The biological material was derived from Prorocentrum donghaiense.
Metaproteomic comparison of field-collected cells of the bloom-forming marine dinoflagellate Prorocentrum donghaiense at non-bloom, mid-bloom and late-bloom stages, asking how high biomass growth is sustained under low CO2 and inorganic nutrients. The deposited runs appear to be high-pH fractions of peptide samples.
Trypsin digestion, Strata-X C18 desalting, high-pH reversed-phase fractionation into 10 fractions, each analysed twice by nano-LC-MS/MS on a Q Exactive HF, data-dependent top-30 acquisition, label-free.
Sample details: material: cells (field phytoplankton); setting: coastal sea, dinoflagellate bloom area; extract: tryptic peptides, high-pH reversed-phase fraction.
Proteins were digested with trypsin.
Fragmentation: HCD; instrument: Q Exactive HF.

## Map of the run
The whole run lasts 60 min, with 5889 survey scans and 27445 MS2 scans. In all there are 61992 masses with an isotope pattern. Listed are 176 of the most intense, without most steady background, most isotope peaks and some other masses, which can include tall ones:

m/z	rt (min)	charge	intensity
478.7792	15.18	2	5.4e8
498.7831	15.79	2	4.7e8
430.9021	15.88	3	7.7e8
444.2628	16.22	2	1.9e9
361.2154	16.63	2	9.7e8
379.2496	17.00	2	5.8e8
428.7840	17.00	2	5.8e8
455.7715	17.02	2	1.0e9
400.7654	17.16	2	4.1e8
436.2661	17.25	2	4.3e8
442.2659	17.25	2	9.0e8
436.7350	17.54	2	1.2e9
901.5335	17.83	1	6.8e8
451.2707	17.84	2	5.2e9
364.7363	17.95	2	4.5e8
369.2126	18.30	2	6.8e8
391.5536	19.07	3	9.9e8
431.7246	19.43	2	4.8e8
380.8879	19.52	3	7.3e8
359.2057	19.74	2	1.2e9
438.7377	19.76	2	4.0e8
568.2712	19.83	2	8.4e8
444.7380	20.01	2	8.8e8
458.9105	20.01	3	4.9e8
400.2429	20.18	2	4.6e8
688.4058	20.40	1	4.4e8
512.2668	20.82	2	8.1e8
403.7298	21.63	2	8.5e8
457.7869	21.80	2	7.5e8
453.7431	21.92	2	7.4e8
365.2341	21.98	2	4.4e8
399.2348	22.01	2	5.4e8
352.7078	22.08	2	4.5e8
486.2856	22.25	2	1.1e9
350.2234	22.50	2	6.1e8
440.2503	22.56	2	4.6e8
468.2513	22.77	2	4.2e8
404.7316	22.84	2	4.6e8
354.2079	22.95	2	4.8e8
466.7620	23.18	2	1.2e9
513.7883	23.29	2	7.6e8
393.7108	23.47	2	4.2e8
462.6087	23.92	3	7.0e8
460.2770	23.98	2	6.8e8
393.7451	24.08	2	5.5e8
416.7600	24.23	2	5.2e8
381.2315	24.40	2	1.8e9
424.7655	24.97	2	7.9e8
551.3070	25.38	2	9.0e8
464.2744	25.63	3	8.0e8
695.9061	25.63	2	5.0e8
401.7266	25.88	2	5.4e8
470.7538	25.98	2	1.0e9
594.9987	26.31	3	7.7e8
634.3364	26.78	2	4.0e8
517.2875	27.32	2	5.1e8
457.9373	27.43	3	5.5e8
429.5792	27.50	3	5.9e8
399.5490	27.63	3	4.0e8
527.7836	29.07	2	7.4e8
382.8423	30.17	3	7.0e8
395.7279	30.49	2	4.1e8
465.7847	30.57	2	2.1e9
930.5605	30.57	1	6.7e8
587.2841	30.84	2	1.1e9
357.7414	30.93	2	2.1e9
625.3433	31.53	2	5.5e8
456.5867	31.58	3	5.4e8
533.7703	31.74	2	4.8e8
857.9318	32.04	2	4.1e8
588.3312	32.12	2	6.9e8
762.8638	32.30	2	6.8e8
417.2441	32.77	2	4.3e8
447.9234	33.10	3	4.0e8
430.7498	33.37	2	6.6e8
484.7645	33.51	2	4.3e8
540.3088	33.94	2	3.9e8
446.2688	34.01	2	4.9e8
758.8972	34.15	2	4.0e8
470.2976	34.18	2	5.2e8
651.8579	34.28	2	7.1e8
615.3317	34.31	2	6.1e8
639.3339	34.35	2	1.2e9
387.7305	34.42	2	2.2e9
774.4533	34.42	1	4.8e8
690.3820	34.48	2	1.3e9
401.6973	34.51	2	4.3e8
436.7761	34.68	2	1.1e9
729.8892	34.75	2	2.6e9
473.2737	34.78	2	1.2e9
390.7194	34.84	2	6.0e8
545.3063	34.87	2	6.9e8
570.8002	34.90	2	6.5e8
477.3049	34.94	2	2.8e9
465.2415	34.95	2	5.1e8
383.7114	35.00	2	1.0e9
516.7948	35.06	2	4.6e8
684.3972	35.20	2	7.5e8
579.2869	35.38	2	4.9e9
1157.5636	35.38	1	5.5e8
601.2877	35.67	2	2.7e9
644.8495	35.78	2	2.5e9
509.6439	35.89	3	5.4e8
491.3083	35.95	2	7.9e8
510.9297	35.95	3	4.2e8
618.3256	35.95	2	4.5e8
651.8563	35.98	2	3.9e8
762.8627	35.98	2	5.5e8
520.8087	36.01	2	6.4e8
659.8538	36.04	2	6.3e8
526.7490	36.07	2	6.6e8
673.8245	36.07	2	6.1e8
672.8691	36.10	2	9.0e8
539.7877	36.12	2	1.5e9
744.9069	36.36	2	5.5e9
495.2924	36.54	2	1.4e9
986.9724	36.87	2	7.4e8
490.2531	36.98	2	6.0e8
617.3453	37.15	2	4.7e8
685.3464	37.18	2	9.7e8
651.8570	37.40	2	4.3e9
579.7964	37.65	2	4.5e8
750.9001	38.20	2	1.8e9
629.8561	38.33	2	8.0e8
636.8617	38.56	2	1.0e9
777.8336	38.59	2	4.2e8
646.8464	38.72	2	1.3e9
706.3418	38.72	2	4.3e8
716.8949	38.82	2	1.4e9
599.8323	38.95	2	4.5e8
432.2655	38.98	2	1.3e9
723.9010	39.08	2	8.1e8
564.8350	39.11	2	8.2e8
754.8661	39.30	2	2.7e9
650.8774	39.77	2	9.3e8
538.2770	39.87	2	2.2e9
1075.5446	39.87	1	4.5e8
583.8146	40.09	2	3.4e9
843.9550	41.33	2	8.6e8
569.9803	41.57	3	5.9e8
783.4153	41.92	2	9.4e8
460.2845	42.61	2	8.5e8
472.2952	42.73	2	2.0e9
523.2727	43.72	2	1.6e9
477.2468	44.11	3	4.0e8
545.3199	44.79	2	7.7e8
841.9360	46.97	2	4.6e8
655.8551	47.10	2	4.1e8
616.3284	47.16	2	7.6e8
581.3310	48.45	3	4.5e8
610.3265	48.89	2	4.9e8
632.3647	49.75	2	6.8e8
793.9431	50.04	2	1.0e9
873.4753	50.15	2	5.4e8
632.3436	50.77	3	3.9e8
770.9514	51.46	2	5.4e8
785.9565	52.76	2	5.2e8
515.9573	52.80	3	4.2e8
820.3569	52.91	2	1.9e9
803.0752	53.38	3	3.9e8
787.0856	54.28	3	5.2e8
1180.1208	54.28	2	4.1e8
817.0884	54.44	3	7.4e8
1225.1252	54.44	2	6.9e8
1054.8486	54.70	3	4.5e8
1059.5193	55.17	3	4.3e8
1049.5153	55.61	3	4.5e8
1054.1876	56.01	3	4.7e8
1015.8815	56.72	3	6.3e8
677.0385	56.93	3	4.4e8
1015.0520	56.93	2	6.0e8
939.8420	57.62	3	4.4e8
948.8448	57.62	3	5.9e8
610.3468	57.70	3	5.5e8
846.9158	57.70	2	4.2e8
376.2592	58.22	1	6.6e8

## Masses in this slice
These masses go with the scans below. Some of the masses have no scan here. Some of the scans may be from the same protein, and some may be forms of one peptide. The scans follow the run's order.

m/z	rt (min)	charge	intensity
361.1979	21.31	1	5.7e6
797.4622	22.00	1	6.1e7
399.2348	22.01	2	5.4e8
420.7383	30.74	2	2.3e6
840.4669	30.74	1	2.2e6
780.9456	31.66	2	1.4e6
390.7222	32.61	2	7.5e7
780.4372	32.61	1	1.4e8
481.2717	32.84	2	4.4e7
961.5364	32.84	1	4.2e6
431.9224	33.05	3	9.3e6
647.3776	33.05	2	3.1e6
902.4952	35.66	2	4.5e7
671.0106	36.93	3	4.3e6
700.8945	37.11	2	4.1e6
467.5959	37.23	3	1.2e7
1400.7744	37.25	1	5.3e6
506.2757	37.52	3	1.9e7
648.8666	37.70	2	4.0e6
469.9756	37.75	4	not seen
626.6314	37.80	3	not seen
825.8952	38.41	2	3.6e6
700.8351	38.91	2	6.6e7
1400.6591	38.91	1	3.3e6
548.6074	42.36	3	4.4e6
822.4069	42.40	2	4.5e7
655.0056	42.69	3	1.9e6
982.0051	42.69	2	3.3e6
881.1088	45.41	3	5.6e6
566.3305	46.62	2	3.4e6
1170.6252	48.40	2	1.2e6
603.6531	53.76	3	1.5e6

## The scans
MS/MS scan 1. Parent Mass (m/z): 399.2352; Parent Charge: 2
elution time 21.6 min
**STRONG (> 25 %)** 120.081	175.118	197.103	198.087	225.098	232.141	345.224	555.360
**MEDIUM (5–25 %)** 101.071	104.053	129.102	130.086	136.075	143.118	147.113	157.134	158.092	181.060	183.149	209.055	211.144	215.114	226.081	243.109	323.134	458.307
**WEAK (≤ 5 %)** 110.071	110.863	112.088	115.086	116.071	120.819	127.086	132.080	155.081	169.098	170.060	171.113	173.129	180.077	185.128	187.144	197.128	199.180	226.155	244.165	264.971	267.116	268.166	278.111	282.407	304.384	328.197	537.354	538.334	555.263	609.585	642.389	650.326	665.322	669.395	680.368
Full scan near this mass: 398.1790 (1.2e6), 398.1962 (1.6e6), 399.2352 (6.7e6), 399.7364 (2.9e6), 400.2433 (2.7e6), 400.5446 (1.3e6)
Fragment matches: y1 175.118; y2 232.141; y3 345.224; y4 458.307; y5 555.360; b2 243.109; y1-NH3 158.092; y3-NH3 328.197; y5-NH3 538.334; b2-H2O 225.098; b2-NH3 226.081; b3-NH3 323.134; a1 101.071; a2 215.114; LG-CO internal 143.118; LG internal 171.113; PL-CO internal 183.149; PL internal 211.144; imm R-NH3 112.088
Top candidate: QNPLLGR
Posterior probability: 99%
Protein: 40S ribosomal protein S24 (PCOR1329_LOCUS54026, A0ABN9V2P3, Prorocentrum cordatum)

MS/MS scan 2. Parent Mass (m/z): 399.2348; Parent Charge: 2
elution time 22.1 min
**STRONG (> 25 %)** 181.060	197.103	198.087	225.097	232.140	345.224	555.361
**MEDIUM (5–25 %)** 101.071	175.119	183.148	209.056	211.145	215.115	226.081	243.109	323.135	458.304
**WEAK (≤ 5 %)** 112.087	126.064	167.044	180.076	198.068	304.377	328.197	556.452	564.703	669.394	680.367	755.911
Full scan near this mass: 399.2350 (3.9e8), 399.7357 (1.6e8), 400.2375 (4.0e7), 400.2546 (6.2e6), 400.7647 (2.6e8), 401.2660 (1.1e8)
The same precursor as scan 1. The peaks in common include that scan's b2, y1, y2, y3, y4 and y5.
Fragment matches: y1 175.119; y2 232.140; y3 345.224; y4 458.304; y5 555.361; b2 243.109; y3-NH3 328.197; b2-H2O 225.097; b2-NH3 226.081; b3-NH3 323.135; a1 101.071; a2 215.115; PL-CO internal 183.148; PL internal 211.145; imm R-NH3 112.087
Top candidate: QNPLLGR
Posterior probability: 99%
Protein: 40S ribosomal protein S24 (PCOR1329_LOCUS54026, A0ABN9V2P3, Prorocentrum cordatum)

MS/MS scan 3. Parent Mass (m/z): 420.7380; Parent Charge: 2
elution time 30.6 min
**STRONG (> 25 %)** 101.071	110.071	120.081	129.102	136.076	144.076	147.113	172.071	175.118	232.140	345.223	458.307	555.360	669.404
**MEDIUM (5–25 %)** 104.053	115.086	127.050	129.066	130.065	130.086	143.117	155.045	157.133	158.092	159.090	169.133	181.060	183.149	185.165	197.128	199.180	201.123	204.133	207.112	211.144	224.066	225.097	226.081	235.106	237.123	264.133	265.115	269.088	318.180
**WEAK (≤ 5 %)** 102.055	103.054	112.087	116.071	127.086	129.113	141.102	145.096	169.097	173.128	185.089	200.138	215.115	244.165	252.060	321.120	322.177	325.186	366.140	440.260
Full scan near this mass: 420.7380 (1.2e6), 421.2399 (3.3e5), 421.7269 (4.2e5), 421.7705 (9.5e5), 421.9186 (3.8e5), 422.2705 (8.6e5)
Compared with scan 1, the neutral mass is about 43.01 Da heavier. Shared peaks include scan 1's y1, y2, y3, y4 and y5.
Fragment matches: y1 175.118; y2 232.140; y3 345.223; y4 458.307; y5 555.360; y6 669.404; b1 172.071; y1-NH3 158.092; y2-NH3 215.115; b2-NH3 269.088; b3-NH3 366.140; a1 144.076; NPL internal 325.186; imm Q 101.071; imm R-NH3 112.087; imm R 129.113
Top candidate: (carb)-QNPLLGR
Posterior probability: 85%
Protein: 40S ribosomal protein S24 (PCOR1329_LOCUS54026, A0ABN9V2P3, Prorocentrum cordatum)

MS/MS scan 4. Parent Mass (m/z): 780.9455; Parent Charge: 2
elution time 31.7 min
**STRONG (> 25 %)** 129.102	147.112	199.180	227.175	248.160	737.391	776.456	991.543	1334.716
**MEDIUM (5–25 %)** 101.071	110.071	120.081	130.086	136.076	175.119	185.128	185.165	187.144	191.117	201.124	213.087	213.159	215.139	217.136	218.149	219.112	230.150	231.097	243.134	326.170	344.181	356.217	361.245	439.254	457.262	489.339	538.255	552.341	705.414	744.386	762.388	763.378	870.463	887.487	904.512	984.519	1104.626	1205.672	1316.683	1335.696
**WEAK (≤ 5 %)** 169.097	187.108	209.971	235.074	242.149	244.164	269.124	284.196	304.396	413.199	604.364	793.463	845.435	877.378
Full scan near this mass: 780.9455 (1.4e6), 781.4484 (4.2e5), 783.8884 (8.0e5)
Fragment matches: y1 147.112; y2 248.160; y3 361.245; y4 489.339; y5 604.364; y6 705.414; y7 776.456; y8 904.512; y9 991.543; y10 1104.626; y11 1205.672; y12 1334.716; b2 227.175; b3 356.217; b4 457.262; y1-H2O 129.102; y1-NH3 130.086; y2-H2O 230.150; y8-NH3 887.487; b4-H2O 439.254; b5-H2O 552.341; a2 199.180; TL-CO internal 187.144; LS internal 201.124; ET-H2O internal 213.087; TL internal 215.139; ET internal 231.097; LE internal 243.134; LET-H2O internal 326.170; LET internal 344.181; imm Q 101.071
Top candidate: LLETLSQATDKLTK
Posterior probability: 99%
Protein: Glutamine amidotransferase type-2 domain-containing protein (PCOR1329_LOCUS48007, A0ABN9UEZ1, Prorocentrum cordatum)

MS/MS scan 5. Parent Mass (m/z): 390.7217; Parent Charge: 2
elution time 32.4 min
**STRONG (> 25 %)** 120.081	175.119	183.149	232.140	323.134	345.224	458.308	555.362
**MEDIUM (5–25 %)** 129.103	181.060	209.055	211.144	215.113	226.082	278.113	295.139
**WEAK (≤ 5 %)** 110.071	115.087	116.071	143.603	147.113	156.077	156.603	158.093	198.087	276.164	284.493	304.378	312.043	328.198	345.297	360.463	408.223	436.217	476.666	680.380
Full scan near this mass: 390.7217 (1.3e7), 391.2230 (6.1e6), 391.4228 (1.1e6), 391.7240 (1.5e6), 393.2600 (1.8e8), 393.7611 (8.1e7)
Against scan 2, this peptide measures about 17.03 Da lighter. The peaks in common include that scan's y1, y2, y3, y4 and y5. Shifted by that mass: that scan's b2 to 226.082.
Fragment matches: y1 175.119; y2 232.140; y3 345.224; y4 458.308; y5 555.362; b2 226.082; b3 323.134; b4 436.217; y1-NH3 158.093; y2-NH3 215.113; y3-NH3 328.198; b2-NH3 209.055; a2 198.087; a3 295.139; a4 408.223; PL-CO internal 183.149; PL internal 211.144
Top candidate: (pyro)-QNPLLGR
Posterior probability: 99%
Protein: 40S ribosomal protein S24 (PCOR1329_LOCUS54026, A0ABN9V2P3, Prorocentrum cordatum)

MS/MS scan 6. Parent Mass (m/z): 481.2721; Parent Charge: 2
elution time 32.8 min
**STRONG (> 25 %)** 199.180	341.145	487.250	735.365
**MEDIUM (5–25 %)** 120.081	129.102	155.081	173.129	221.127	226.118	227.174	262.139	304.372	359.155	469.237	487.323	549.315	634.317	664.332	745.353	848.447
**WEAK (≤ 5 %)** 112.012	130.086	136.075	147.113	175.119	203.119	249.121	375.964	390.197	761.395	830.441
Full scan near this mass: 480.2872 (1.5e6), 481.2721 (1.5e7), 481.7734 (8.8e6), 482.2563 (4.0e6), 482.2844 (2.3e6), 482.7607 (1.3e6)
Fragment matches: y1 147.113; y2 262.139; y4 390.197; y5 487.250; y6 634.317; y7 735.365; y8 848.447; b2 227.174; y1-H2O 129.102; y1-NH3 130.086; y5-H2O 469.237; y8-H2O 830.441; a2 199.180; PG internal 155.081; TF-CO internal 221.127; PGA internal 226.118; TF internal 249.121; PGAD internal 341.145; imm F 120.081
Top candidate: ILTFPGADK
Posterior probability: 99%
Protein: Uncharacterized protein (PCOR1329_LOCUS28931, A0ABN9SES7, Prorocentrum cordatum)

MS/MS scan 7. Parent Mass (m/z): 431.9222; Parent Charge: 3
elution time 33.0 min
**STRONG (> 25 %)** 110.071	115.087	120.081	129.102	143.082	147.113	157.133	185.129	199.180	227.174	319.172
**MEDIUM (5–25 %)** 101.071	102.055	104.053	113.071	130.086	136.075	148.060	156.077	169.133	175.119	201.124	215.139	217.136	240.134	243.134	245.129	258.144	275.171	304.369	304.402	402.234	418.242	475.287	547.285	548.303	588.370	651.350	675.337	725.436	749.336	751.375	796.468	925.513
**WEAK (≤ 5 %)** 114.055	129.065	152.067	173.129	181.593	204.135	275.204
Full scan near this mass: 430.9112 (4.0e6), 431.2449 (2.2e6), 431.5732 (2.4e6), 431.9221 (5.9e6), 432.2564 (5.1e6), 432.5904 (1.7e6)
Fragment matches: y1 147.113; y2 275.171; y4 475.287; y5 588.370; y6 725.436; y7 796.468; y8 925.513; b2 143.082; y1-H2O 129.102; y1-NH3 130.086; y2-NH3 258.144; a2 115.087; imm Q 101.071; imm E 102.055; imm H 110.071
Top candidate: AALLEAHLSLQK
Posterior probability: 99%
Protein: Uncharacterized protein (PCOR1329_LOCUS37455, A0ABN9TBY1, Prorocentrum cordatum)

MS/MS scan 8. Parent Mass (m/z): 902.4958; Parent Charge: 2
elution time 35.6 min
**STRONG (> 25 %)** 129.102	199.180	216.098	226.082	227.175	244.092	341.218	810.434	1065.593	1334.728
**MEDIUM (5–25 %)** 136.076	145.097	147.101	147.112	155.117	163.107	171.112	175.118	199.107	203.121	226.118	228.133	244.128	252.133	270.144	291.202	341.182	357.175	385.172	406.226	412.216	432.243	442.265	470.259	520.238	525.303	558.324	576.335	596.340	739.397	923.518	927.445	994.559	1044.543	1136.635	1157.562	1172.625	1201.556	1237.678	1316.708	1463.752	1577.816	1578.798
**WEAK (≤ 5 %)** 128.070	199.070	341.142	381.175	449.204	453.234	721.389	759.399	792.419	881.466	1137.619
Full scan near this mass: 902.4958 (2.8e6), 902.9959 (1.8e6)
Fragment matches: y1 147.112; y8 923.518; y12 1237.678; y13 1334.728; y14 1463.752; y15 1577.816; b2 227.175; b3 341.218; b4 470.259; b7 739.397; b8 810.434; b9 881.466; b10 994.559; b11 1065.593; y1-H2O 129.102; y13-H2O 1316.708; b4-NH3 453.234; b7-H2O 721.389; b8-H2O 792.419; a2 199.180; a4 442.265; PT-CO internal 171.112; PT internal 199.107; NE-CO internal 216.098; NE-H2O internal 226.082; TAA-H2O internal 226.118; IN internal 228.133; NE internal 244.092; TAA internal 244.128; PTA-H2O internal 252.133; PTA internal 270.144; PTAA internal 341.182; INE internal 357.175; PTAAA internal 412.216; PTAAAL internal 525.303
Top candidate: IINEPTAAALAFGMEKK
Posterior probability: 90%
Protein: Uncharacterized protein (PCOR1329_LOCUS76463, A0ABN9XGD5, Prorocentrum cordatum)

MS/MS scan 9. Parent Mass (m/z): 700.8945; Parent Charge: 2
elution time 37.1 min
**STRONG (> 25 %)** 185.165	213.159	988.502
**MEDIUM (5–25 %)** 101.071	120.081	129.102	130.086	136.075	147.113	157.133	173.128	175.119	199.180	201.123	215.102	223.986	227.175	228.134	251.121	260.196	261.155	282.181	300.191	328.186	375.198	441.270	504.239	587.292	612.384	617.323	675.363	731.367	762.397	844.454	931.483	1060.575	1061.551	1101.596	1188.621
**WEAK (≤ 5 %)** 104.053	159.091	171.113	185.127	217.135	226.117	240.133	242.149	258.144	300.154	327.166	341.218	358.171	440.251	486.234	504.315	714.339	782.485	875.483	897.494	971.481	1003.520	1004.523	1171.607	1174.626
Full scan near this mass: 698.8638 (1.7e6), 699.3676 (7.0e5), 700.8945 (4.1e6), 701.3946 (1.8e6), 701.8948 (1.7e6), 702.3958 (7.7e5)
Fragment matches: y1 147.113; y2 261.155; y3 375.198; y4 504.239; y5 617.323; y6 731.367; y7 844.454; y8 931.483; y9 988.502; y10 1101.596; y11 1188.621; b2 213.159; b3 300.191; y1-H2O 129.102; y1-NH3 130.086; y3-NH3 358.171; y4-H2O 486.234; y6-NH3 714.339; y9-NH3 971.481; b3-H2O 282.181; a2 185.165; LG internal 171.113; IS-CO internal 173.128; IS internal 201.123; IN internal 228.134; SLG-H2O internal 240.133; SLG internal 258.144; INL internal 341.218
Top candidate: VISLGSINLENNK
Posterior probability: 90%
Protein: L-dopachrome isomerase (PCOR1329_LOCUS14754, A0ABN9QTC8, Prorocentrum cordatum)

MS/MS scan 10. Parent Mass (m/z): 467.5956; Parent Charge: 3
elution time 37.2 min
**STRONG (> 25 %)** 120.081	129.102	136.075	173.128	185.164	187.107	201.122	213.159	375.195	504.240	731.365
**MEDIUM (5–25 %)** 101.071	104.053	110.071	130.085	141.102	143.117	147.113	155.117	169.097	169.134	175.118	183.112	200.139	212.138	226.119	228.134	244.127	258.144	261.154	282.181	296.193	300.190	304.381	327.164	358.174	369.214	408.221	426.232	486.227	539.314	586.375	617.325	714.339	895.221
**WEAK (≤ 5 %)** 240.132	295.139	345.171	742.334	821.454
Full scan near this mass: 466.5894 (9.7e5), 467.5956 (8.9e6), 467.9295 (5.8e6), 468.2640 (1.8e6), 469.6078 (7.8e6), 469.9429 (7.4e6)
Same neutral mass as scan 9, at another charge and at about the same time. Shared peaks include scan 9's b2, b3, y1, y2, y3, y4, y5 and y6.
Fragment matches: y1 147.113; y2 261.154; y3 375.195; y4 504.240; y5 617.325; y6 731.365; b2 213.159; b3 300.190; y1-H2O 129.102; y1-NH3 130.085; y2-NH3 244.127; y3-NH3 358.174; y4-H2O 486.227; y6-NH3 714.339; b3-H2O 282.181; b6-H2O 539.314; a2 185.164; IS-CO internal 173.128; IS-H2O internal 183.112; IN-CO internal 200.139; IS internal 201.122; IN internal 228.134; SLG-H2O internal 240.132; SLG internal 258.144
Top candidate: VISLGSINLENNK
Posterior probability: 99%
Protein: L-dopachrome isomerase (PCOR1329_LOCUS14754, A0ABN9QTC8, Prorocentrum cordatum)

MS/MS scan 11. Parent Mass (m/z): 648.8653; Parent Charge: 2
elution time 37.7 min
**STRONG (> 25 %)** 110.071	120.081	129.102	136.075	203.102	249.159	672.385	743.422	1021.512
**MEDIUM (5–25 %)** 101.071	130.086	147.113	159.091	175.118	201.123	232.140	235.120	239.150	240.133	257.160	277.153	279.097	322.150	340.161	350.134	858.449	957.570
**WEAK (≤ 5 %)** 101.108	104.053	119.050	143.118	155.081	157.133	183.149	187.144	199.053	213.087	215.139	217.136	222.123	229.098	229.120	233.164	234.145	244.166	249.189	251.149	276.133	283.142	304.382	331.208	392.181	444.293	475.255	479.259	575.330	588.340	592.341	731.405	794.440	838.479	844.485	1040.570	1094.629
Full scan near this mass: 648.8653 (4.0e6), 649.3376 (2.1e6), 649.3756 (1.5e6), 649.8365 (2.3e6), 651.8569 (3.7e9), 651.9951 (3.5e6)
Fragment matches: y2 203.102; y3 340.161; y7 794.440; y9 1040.570; b2 257.160; b6 731.405; b7 844.485; b8 957.570; b9 1094.629; y3-H2O 322.150; b2-H2O 239.150; b2-NH3 240.133; a1 101.108; FVLD internal 475.255; DIIH internal 479.259; imm Q 101.071; imm H 110.071; imm F 120.081
Top candidate: KQFVLDIIHPS
Posterior probability: 99%
Protein: 40S ribosomal protein S24 (PCOR1329_LOCUS54026, A0ABN9V2P3, Prorocentrum cordatum)

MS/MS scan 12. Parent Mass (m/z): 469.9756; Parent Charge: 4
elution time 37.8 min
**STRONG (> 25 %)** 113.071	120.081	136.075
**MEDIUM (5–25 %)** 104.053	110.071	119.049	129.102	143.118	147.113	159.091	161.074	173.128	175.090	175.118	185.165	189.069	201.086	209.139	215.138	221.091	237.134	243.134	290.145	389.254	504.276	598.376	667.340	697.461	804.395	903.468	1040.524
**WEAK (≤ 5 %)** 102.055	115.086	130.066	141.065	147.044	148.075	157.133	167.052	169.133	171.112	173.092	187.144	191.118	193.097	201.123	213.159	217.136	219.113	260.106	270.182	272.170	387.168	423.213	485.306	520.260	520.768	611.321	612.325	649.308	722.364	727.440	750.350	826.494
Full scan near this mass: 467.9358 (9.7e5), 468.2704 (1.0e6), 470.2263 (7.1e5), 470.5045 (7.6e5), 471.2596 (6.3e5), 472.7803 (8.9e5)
Fragment matches: y1 175.118; y3 389.254; y4 504.276; y5 667.340; y6 804.395; y7 903.468; y8 1040.524; y8(2+) 520.768; b2 221.091; a2 193.097; GM-CO internal 161.074; AE-CO internal 173.092; IT-CO internal 187.144; GM internal 189.069; AE internal 201.086; VH-CO internal 209.139; IT internal 215.138; VH internal 237.134; GMA internal 260.106; AEW internal 387.168; WVH internal 423.213; imm E 102.055; imm M 104.053; imm H 110.071; imm Y 136.075; imm W 159.091
Top candidate: YGMAEWVHVHYDITR
Posterior probability: 99%
Protein: Rieske domain-containing protein (PCOR1329_LOCUS39084, A0ABN9TH60, Prorocentrum cordatum)

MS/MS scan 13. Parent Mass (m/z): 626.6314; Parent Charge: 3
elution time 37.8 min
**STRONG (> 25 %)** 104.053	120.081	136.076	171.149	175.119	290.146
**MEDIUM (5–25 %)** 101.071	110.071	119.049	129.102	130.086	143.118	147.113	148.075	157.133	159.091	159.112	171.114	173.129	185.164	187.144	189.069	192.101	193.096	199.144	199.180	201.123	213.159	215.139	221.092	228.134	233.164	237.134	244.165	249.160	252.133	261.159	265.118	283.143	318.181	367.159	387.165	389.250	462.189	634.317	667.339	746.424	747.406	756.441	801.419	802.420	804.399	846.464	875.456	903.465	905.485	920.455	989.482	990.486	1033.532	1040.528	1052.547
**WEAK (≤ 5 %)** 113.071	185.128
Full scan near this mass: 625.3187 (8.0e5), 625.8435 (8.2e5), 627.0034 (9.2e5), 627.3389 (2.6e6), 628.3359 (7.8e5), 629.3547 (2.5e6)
Fragment matches: y1 175.119; y3 389.250; y5 667.339; y6 804.399; y7 903.465; y8 1040.528; b2 221.092; a2 193.096; AEW internal 387.165; imm M 104.053; imm H 110.071; imm Y 136.076; imm W 159.091
Top candidate: YGMAEWVHVHYDITR via the M+1 peak
Posterior probability: 99%
Protein: Rieske domain-containing protein (PCOR1329_LOCUS39084, A0ABN9TH60, Prorocentrum cordatum)

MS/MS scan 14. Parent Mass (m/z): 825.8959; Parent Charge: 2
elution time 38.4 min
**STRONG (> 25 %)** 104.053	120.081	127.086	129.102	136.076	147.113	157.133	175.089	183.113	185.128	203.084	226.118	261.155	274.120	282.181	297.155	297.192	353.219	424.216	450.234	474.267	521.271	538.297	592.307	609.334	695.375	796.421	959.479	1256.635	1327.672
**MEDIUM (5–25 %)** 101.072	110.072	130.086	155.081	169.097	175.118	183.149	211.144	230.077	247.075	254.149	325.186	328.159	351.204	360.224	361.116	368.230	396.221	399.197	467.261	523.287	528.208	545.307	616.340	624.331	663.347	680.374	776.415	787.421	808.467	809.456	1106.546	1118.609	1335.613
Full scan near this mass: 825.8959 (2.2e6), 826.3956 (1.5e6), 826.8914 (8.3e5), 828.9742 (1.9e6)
Fragment matches: y1 147.113; y2 261.155; y3 424.216; y4 523.287; y5 624.331; y6 695.375; y7 796.421; y8 959.479; y9 1106.546; y11 1335.613; b2 185.128; y1-H2O 129.102; y1-NH3 130.086; b5-NH3 528.208; a2 157.133; MDN internal 361.116; imm M 104.053; imm F 120.081; imm Y 136.076
Top candidate: IAMDNFYTATVYNK
Posterior probability: 99%
Protein: Aminopeptidase N (PCOR1329_LOCUS81230, A0ABN9XZG9, Prorocentrum cordatum)

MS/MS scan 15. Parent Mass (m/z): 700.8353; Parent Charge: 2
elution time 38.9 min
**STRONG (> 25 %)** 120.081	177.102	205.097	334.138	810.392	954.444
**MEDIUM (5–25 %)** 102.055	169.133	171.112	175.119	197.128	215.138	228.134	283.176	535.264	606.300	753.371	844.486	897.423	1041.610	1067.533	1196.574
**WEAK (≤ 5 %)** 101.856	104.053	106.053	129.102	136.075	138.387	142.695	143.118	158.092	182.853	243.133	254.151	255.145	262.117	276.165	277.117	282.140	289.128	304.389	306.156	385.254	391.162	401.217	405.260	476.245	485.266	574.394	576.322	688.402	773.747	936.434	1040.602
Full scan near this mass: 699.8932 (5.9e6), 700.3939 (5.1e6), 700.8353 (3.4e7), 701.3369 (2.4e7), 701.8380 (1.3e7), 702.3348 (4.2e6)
Fragment matches: y1 175.119; y2 306.156; y5 535.264; y6 606.300; y7 753.371; y8 810.392; y9 897.423; y10 954.444; y11 1067.533; y12 1196.574; b2 205.097; b3 334.138; y1-NH3 158.092; y2-NH3 289.128; y10-H2O 936.434; a2 177.102; IG-CO internal 143.118; IG internal 171.112; EI-CO internal 215.138; EI internal 243.133; FE internal 277.117; imm E 102.055; imm M 104.053; imm F 120.081
Top candidate: GFEIGSGFAGTAMR
Posterior probability: 99%
Protein: Chorismate synthase (PCOR1329_LOCUS30406, A0ABN9SKW4, Prorocentrum cordatum)

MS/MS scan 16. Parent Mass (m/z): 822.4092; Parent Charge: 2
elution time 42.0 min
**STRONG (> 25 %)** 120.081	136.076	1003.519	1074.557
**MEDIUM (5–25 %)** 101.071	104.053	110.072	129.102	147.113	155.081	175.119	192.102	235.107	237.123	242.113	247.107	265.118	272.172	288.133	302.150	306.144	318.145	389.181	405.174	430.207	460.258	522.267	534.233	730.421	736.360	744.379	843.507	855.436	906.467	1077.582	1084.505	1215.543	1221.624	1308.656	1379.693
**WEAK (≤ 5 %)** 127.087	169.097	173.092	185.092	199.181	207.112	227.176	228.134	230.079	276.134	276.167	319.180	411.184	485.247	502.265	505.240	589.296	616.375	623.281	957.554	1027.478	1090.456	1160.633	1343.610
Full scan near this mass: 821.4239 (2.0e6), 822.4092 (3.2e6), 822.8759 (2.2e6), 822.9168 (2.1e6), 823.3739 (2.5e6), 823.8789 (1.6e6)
Fragment matches: y1 175.119; y2 276.167; y5 589.296; y6 736.360; y8 906.467; y9 1003.519; y9(2+) 502.265; y10 1074.557; y11 1221.624; y12 1308.656; y13 1379.693; b2 265.118; b2-H2O 247.107; b3-H2O 318.145; b4-H2O 405.174; b6-H2O 623.281; a2 237.123; PG-CO internal 127.087; PG internal 155.081; AP internal 169.097; TA internal 173.092; SP internal 185.092; SF-CO internal 207.112; SF internal 235.107; ASF-H2O internal 288.133; ASF internal 306.144; imm F 120.081; imm Y 136.076
Top candidate: YTASFAPGLFESPTR
Posterior probability: 99%
Protein: Uncharacterized protein (PCOR1329_LOCUS37060, A0ABN9TA17, Prorocentrum cordatum)

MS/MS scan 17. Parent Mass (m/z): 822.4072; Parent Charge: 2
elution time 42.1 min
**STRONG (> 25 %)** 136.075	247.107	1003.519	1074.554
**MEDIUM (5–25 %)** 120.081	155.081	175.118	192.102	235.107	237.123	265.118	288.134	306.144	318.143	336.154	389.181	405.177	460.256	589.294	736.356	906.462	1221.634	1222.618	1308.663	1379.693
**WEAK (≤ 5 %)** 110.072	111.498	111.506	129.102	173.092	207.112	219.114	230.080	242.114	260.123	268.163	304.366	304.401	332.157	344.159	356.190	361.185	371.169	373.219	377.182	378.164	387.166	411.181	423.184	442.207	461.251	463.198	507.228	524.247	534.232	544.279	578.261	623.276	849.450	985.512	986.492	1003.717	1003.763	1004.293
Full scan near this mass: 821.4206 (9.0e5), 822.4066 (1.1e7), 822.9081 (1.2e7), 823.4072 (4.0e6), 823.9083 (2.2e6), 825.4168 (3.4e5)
Same precursor as scan 16 and at about the same time. Shared peaks include that scan's y5, y6, y8, y9, y10, y11, y12 and y13.
Fragment matches: y1 175.118; y3 373.219; y4 460.256; y5 589.294; y6 736.356; y7 849.450; y8 906.462; y9 1003.519; y10 1074.554; y11 1221.634; y12 1308.663; y13 1379.693; b2 265.118; b3 336.154; b4 423.184; y3-NH3 356.190; y9-H2O 985.512; y9-NH3 986.492; b2-H2O 247.107; b3-H2O 318.143; b4-H2O 405.177; b6-H2O 623.276; a2 237.123; PG internal 155.081; TA internal 173.092; SF-CO internal 207.112; FA internal 219.114; SF internal 235.107; TAS-H2O internal 242.114; TAS internal 260.123; PGL internal 268.163; ASF-H2O internal 288.134; ASF internal 306.144; ASFA internal 377.182; PGLFE internal 544.279; imm F 120.081; imm Y 136.075
Top candidate: YTASFAPGLFESPTR
Posterior probability: 99%
Protein: Uncharacterized protein (PCOR1329_LOCUS37060, A0ABN9TA17, Prorocentrum cordatum)

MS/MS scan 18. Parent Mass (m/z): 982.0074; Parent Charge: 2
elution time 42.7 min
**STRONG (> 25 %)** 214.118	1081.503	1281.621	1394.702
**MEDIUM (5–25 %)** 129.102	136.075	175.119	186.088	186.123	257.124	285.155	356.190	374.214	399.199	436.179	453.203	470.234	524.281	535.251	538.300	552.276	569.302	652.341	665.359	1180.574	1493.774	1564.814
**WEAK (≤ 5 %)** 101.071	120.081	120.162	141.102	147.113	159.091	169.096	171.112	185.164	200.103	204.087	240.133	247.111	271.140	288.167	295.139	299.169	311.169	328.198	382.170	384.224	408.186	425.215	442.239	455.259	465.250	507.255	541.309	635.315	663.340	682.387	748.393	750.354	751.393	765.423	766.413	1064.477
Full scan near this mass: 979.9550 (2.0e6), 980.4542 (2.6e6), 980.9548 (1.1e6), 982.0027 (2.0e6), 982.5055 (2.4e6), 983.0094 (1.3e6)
Fragment matches: y1 175.119; y3 374.214; y6 750.354; y9 1081.503; y10 1180.574; y11 1281.621; b2 214.118; b3 285.155; b7 682.387; y9-NH3 1064.477; b7-NH3 665.359; b8-H2O 765.423; b8-NH3 766.413; a2 186.123; PA-CO internal 141.102; PA internal 169.096; VA internal 171.112; AQ internal 200.103; AQA internal 271.140; VAQ internal 299.169; imm Q 101.071; imm F 120.081; imm Y 136.075
Top candidate: NVAQAVVTVPAYFNDAQR
Posterior probability: 90%
Protein: Uncharacterized protein (PCOR1329_LOCUS76463, A0ABN9XGD5, Prorocentrum cordatum)

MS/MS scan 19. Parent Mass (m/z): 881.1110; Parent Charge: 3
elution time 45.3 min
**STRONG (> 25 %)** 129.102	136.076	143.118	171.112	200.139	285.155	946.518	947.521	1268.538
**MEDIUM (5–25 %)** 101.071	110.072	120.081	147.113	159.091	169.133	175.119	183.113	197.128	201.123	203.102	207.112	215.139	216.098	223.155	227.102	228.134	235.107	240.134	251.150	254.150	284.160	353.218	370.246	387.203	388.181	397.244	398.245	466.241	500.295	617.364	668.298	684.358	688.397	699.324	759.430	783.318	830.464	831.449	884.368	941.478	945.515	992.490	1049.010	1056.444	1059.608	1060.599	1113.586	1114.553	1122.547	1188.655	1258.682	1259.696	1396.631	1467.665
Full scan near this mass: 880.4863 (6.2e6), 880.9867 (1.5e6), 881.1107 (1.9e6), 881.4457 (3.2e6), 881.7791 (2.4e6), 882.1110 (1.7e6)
Fragment matches: y1 175.119; y3 466.241; y5 668.298; y6 783.318; y7 884.368; y9 1056.444; y11 1268.538; y12 1396.631; y13 1467.665; y17(2+) 941.478; y19(2+) 1049.010; y20(2+) 1122.547; b2 171.112; b3 285.155; b4 398.245; a2 143.118; a4 370.246; SL-H2O internal 183.113; LT-H2O internal 197.128; AK internal 200.139; SL internal 201.123; LT internal 215.139; NT internal 216.098; LN internal 228.134; imm Q 101.071; imm F 120.081; imm Y 136.076
Top candidate: GLNIFNTSLTLAKPDTATDSDYQR
Posterior probability: 99%
Protein: Aminopeptidase N (PCOR1329_LOCUS81230, A0ABN9XZG9, Prorocentrum cordatum)

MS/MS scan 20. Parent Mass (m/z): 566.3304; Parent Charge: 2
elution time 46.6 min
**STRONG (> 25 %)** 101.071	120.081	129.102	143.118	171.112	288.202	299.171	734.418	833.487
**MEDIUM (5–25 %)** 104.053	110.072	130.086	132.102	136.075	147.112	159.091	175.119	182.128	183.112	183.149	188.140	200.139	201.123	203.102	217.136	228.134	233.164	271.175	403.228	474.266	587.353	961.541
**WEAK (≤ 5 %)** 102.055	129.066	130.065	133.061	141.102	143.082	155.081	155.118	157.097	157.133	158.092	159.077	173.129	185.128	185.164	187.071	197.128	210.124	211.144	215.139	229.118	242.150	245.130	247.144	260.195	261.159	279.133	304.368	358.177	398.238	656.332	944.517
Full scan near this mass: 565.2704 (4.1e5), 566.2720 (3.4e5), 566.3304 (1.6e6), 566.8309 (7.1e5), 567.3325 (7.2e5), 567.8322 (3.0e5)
Fragment matches: y1 175.119; y2 288.202; y3 403.228; y4 474.266; y5 587.353; y6 734.418; y7 833.487; y8 961.541; b2 171.112; b3 299.171; b4 398.238; y1-NH3 158.092; y8-NH3 944.517; a2 143.118; a3 271.175; IA-CO internal 157.133; AD-CO internal 159.077; IA internal 185.128; AD internal 187.071; QV-CO internal 200.139; DI-CO internal 201.123; QV internal 228.134; DI internal 229.118; FI-CO internal 233.164; LQ internal 242.150; VF internal 247.144; FI internal 261.159; imm Q 101.071; imm F 120.081
Top candidate: GLQVFIADIR
Posterior probability: 99%
Protein: Clathrin/coatomer adaptor adaptin-like N-terminal domain-containing protein (PCOR1329_LOCUS22303, A0ABN9RPW2, Prorocentrum cordatum)

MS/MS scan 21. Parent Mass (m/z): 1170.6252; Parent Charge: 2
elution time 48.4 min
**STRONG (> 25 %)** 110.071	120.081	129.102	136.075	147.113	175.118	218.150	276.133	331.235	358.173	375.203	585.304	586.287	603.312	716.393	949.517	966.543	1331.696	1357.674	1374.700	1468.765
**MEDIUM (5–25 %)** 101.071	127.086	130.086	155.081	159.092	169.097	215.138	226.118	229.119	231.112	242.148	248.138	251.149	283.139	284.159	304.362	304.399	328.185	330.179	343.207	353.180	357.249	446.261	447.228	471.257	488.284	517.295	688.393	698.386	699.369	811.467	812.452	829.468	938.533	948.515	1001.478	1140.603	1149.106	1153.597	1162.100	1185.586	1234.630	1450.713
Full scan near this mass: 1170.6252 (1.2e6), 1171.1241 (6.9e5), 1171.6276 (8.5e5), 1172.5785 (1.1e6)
Fragment matches: y1 147.113; y2 218.150; y3 331.235; y4 446.261; y5 517.295; y6 688.393; y13 1374.700; b2 276.133; b3 375.203; b4 488.284; b5 603.312; b6 716.393; b7 829.468; b8 966.543; y1-H2O 129.102; y1-NH3 130.086; y13-NH3 1357.674; b3-NH3 358.173; b4-NH3 471.257; b5-H2O 585.304; b5-NH3 586.287; b6-H2O 698.386; b6-NH3 699.369; b7-H2O 811.467; b7-NH3 812.452; b8-H2O 948.515; b8-NH3 949.517; a1 101.071; a2 248.138; p-NH3(2+) 1162.100; LD internal 229.119; IH internal 251.149; VLD internal 328.185; SK(carb)A internal 330.179; imm H 110.071; imm F 120.081
Top candidate: QFVLDIIHPSMANVSK(carb)ADLAK
Posterior probability: 85%
Protein: 40S ribosomal protein S24 (PCOR1329_LOCUS54026, A0ABN9V2P3, Prorocentrum cordatum)

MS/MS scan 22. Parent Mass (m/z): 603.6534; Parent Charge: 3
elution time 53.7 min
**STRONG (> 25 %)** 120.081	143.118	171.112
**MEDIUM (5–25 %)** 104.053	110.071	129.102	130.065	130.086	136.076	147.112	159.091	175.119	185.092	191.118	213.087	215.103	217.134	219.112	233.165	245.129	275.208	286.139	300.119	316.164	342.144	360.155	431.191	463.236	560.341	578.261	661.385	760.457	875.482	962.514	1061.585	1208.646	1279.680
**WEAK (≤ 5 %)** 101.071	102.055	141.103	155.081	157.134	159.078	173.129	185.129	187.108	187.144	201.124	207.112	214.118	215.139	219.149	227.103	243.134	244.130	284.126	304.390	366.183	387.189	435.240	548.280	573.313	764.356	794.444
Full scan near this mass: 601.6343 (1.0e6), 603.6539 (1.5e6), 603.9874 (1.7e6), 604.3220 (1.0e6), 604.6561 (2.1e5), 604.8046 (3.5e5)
Fragment matches: y1 147.112; y2 275.208; y5 560.341; y6 661.385; y7 760.457; y8 875.482; y9 962.514; y10 1061.585; y11 1208.646; y12 1279.680; b2 171.112; b3 286.139; y1-H2O 129.102; y1-NH3 130.086; y3-NH3(2+) 187.108; a2 143.118; TG internal 159.078; VT-CO internal 173.129; DP-CO internal 185.092; FA-CO internal 191.118; VT internal 201.124; DP internal 213.087; VD internal 215.103; PF-CO internal 217.134; FA internal 219.112; DK internal 244.130; PF internal 245.129; PFA internal 316.164; DPF internal 360.155; FAF internal 366.183; TGLD internal 387.189; DPFA internal 431.191; PFAF internal 463.236; imm F 120.081
Top candidate: AVDPFAFVSDVTGLDKK
Posterior probability: 99%
Protein: Uncharacterized protein (PCOR1329_LOCUS10894, A0ABN9QKF8, Prorocentrum cordatum)

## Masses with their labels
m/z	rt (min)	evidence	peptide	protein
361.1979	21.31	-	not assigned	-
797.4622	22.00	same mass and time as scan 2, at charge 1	QNPLLGR	40S ribosomal protein S24 (A0ABN9V2P3)
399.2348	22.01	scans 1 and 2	QNPLLGR	40S ribosomal protein S24 (A0ABN9V2P3)
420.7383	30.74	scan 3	(carb)-QNPLLGR	40S ribosomal protein S24 (A0ABN9V2P3)
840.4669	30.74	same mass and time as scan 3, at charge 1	(carb)-QNPLLGR	40S ribosomal protein S24 (A0ABN9V2P3)
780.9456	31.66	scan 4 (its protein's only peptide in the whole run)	LLETLSQATDKLTK	Glutamine amidotransferase type-2 domain-containing protein (A0ABN9UEZ1) (rests on one peptide)
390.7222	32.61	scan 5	(pyro)-QNPLLGR	40S ribosomal protein S24 (A0ABN9V2P3)
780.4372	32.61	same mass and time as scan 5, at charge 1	(pyro)-QNPLLGR	40S ribosomal protein S24 (A0ABN9V2P3)
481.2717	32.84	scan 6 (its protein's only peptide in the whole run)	ILTFPGADK	Uncharacterized protein (A0ABN9SES7) (rests on one peptide)
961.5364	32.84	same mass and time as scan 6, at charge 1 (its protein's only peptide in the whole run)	ILTFPGADK	Uncharacterized protein (A0ABN9SES7) (rests on one peptide)
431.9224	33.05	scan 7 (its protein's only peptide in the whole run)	AALLEAHLSLQK	Uncharacterized protein (A0ABN9TBY1) (rests on one peptide)
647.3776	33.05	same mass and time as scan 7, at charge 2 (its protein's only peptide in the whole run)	AALLEAHLSLQK	Uncharacterized protein (A0ABN9TBY1) (rests on one peptide)
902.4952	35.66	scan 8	IINEPTAAALAFGMEKK	Uncharacterized protein (A0ABN9XGD5)
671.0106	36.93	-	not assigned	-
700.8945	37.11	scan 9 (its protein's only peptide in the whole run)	VISLGSINLENNK	L-dopachrome isomerase (A0ABN9QTC8) (rests on one peptide)
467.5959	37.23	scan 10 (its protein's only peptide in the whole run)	VISLGSINLENNK	L-dopachrome isomerase (A0ABN9QTC8) (rests on one peptide)
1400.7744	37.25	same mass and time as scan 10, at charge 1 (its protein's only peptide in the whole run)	VISLGSINLENNK	L-dopachrome isomerase (A0ABN9QTC8) (rests on one peptide)
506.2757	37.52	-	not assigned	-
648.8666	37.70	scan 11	KQFVLDIIHPS	40S ribosomal protein S24 (A0ABN9V2P3)
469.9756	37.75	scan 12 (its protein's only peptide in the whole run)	YGMAEWVHVHYDITR	Rieske domain-containing protein (A0ABN9TH60) (rests on one peptide)
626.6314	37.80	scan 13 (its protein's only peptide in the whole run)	YGMAEWVHVHYDITR via the M+1 peak	Rieske domain-containing protein (A0ABN9TH60) (rests on one peptide)
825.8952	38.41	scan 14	IAMDNFYTATVYNK	Aminopeptidase N (A0ABN9XZG9)
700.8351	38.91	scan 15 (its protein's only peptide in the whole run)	GFEIGSGFAGTAMR	Chorismate synthase (A0ABN9SKW4) (rests on one peptide)
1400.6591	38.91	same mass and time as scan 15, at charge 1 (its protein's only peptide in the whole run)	GFEIGSGFAGTAMR	Chorismate synthase (A0ABN9SKW4) (rests on one peptide)
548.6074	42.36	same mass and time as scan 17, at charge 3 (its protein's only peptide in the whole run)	YTASFAPGLFESPTR	Uncharacterized protein (A0ABN9TA17) (rests on one peptide)
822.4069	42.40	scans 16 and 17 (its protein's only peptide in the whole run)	YTASFAPGLFESPTR	Uncharacterized protein (A0ABN9TA17) (rests on one peptide)
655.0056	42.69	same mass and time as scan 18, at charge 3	NVAQAVVTVPAYFNDAQR	Uncharacterized protein (A0ABN9XGD5)
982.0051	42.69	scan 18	NVAQAVVTVPAYFNDAQR	Uncharacterized protein (A0ABN9XGD5)
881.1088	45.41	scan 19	GLNIFNTSLTLAKPDTATDSDYQR	Aminopeptidase N (A0ABN9XZG9)
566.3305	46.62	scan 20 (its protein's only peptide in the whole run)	GLQVFIADIR	Clathrin/coatomer adaptor adaptin-like N-terminal domain-containing protein (A0ABN9RPW2) (rests on one peptide)
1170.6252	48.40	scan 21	QFVLDIIHPSMANVSK(carb)ADLAK	40S ribosomal protein S24 (A0ABN9V2P3)
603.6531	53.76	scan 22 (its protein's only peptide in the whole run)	AVDPFAFVSDVTGLDKK	Uncharacterized protein (A0ABN9QKF8) (rests on one peptide)

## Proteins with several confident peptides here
- Scans 1, 2, 3, 5, 11 and 21: 3 peptides of 40S ribosomal protein S24 (PCOR1329_LOCUS54026, A0ABN9V2P3, Prorocentrum cordatum). These scans cover residues 13-41 of its 1340 residues.
- Scans 8 and 18: 2 peptides of Uncharacterized protein (PCOR1329_LOCUS76463, A0ABN9XGD5, Prorocentrum cordatum). These scans cover residues 203-220 and 237-253 of its 373 residues.
- Scans 14 and 19: 2 peptides of Aminopeptidase N (PCOR1329_LOCUS81230, A0ABN9XZG9, Prorocentrum cordatum). These scans cover residues 285-308 and 388-401 of its 574 residues.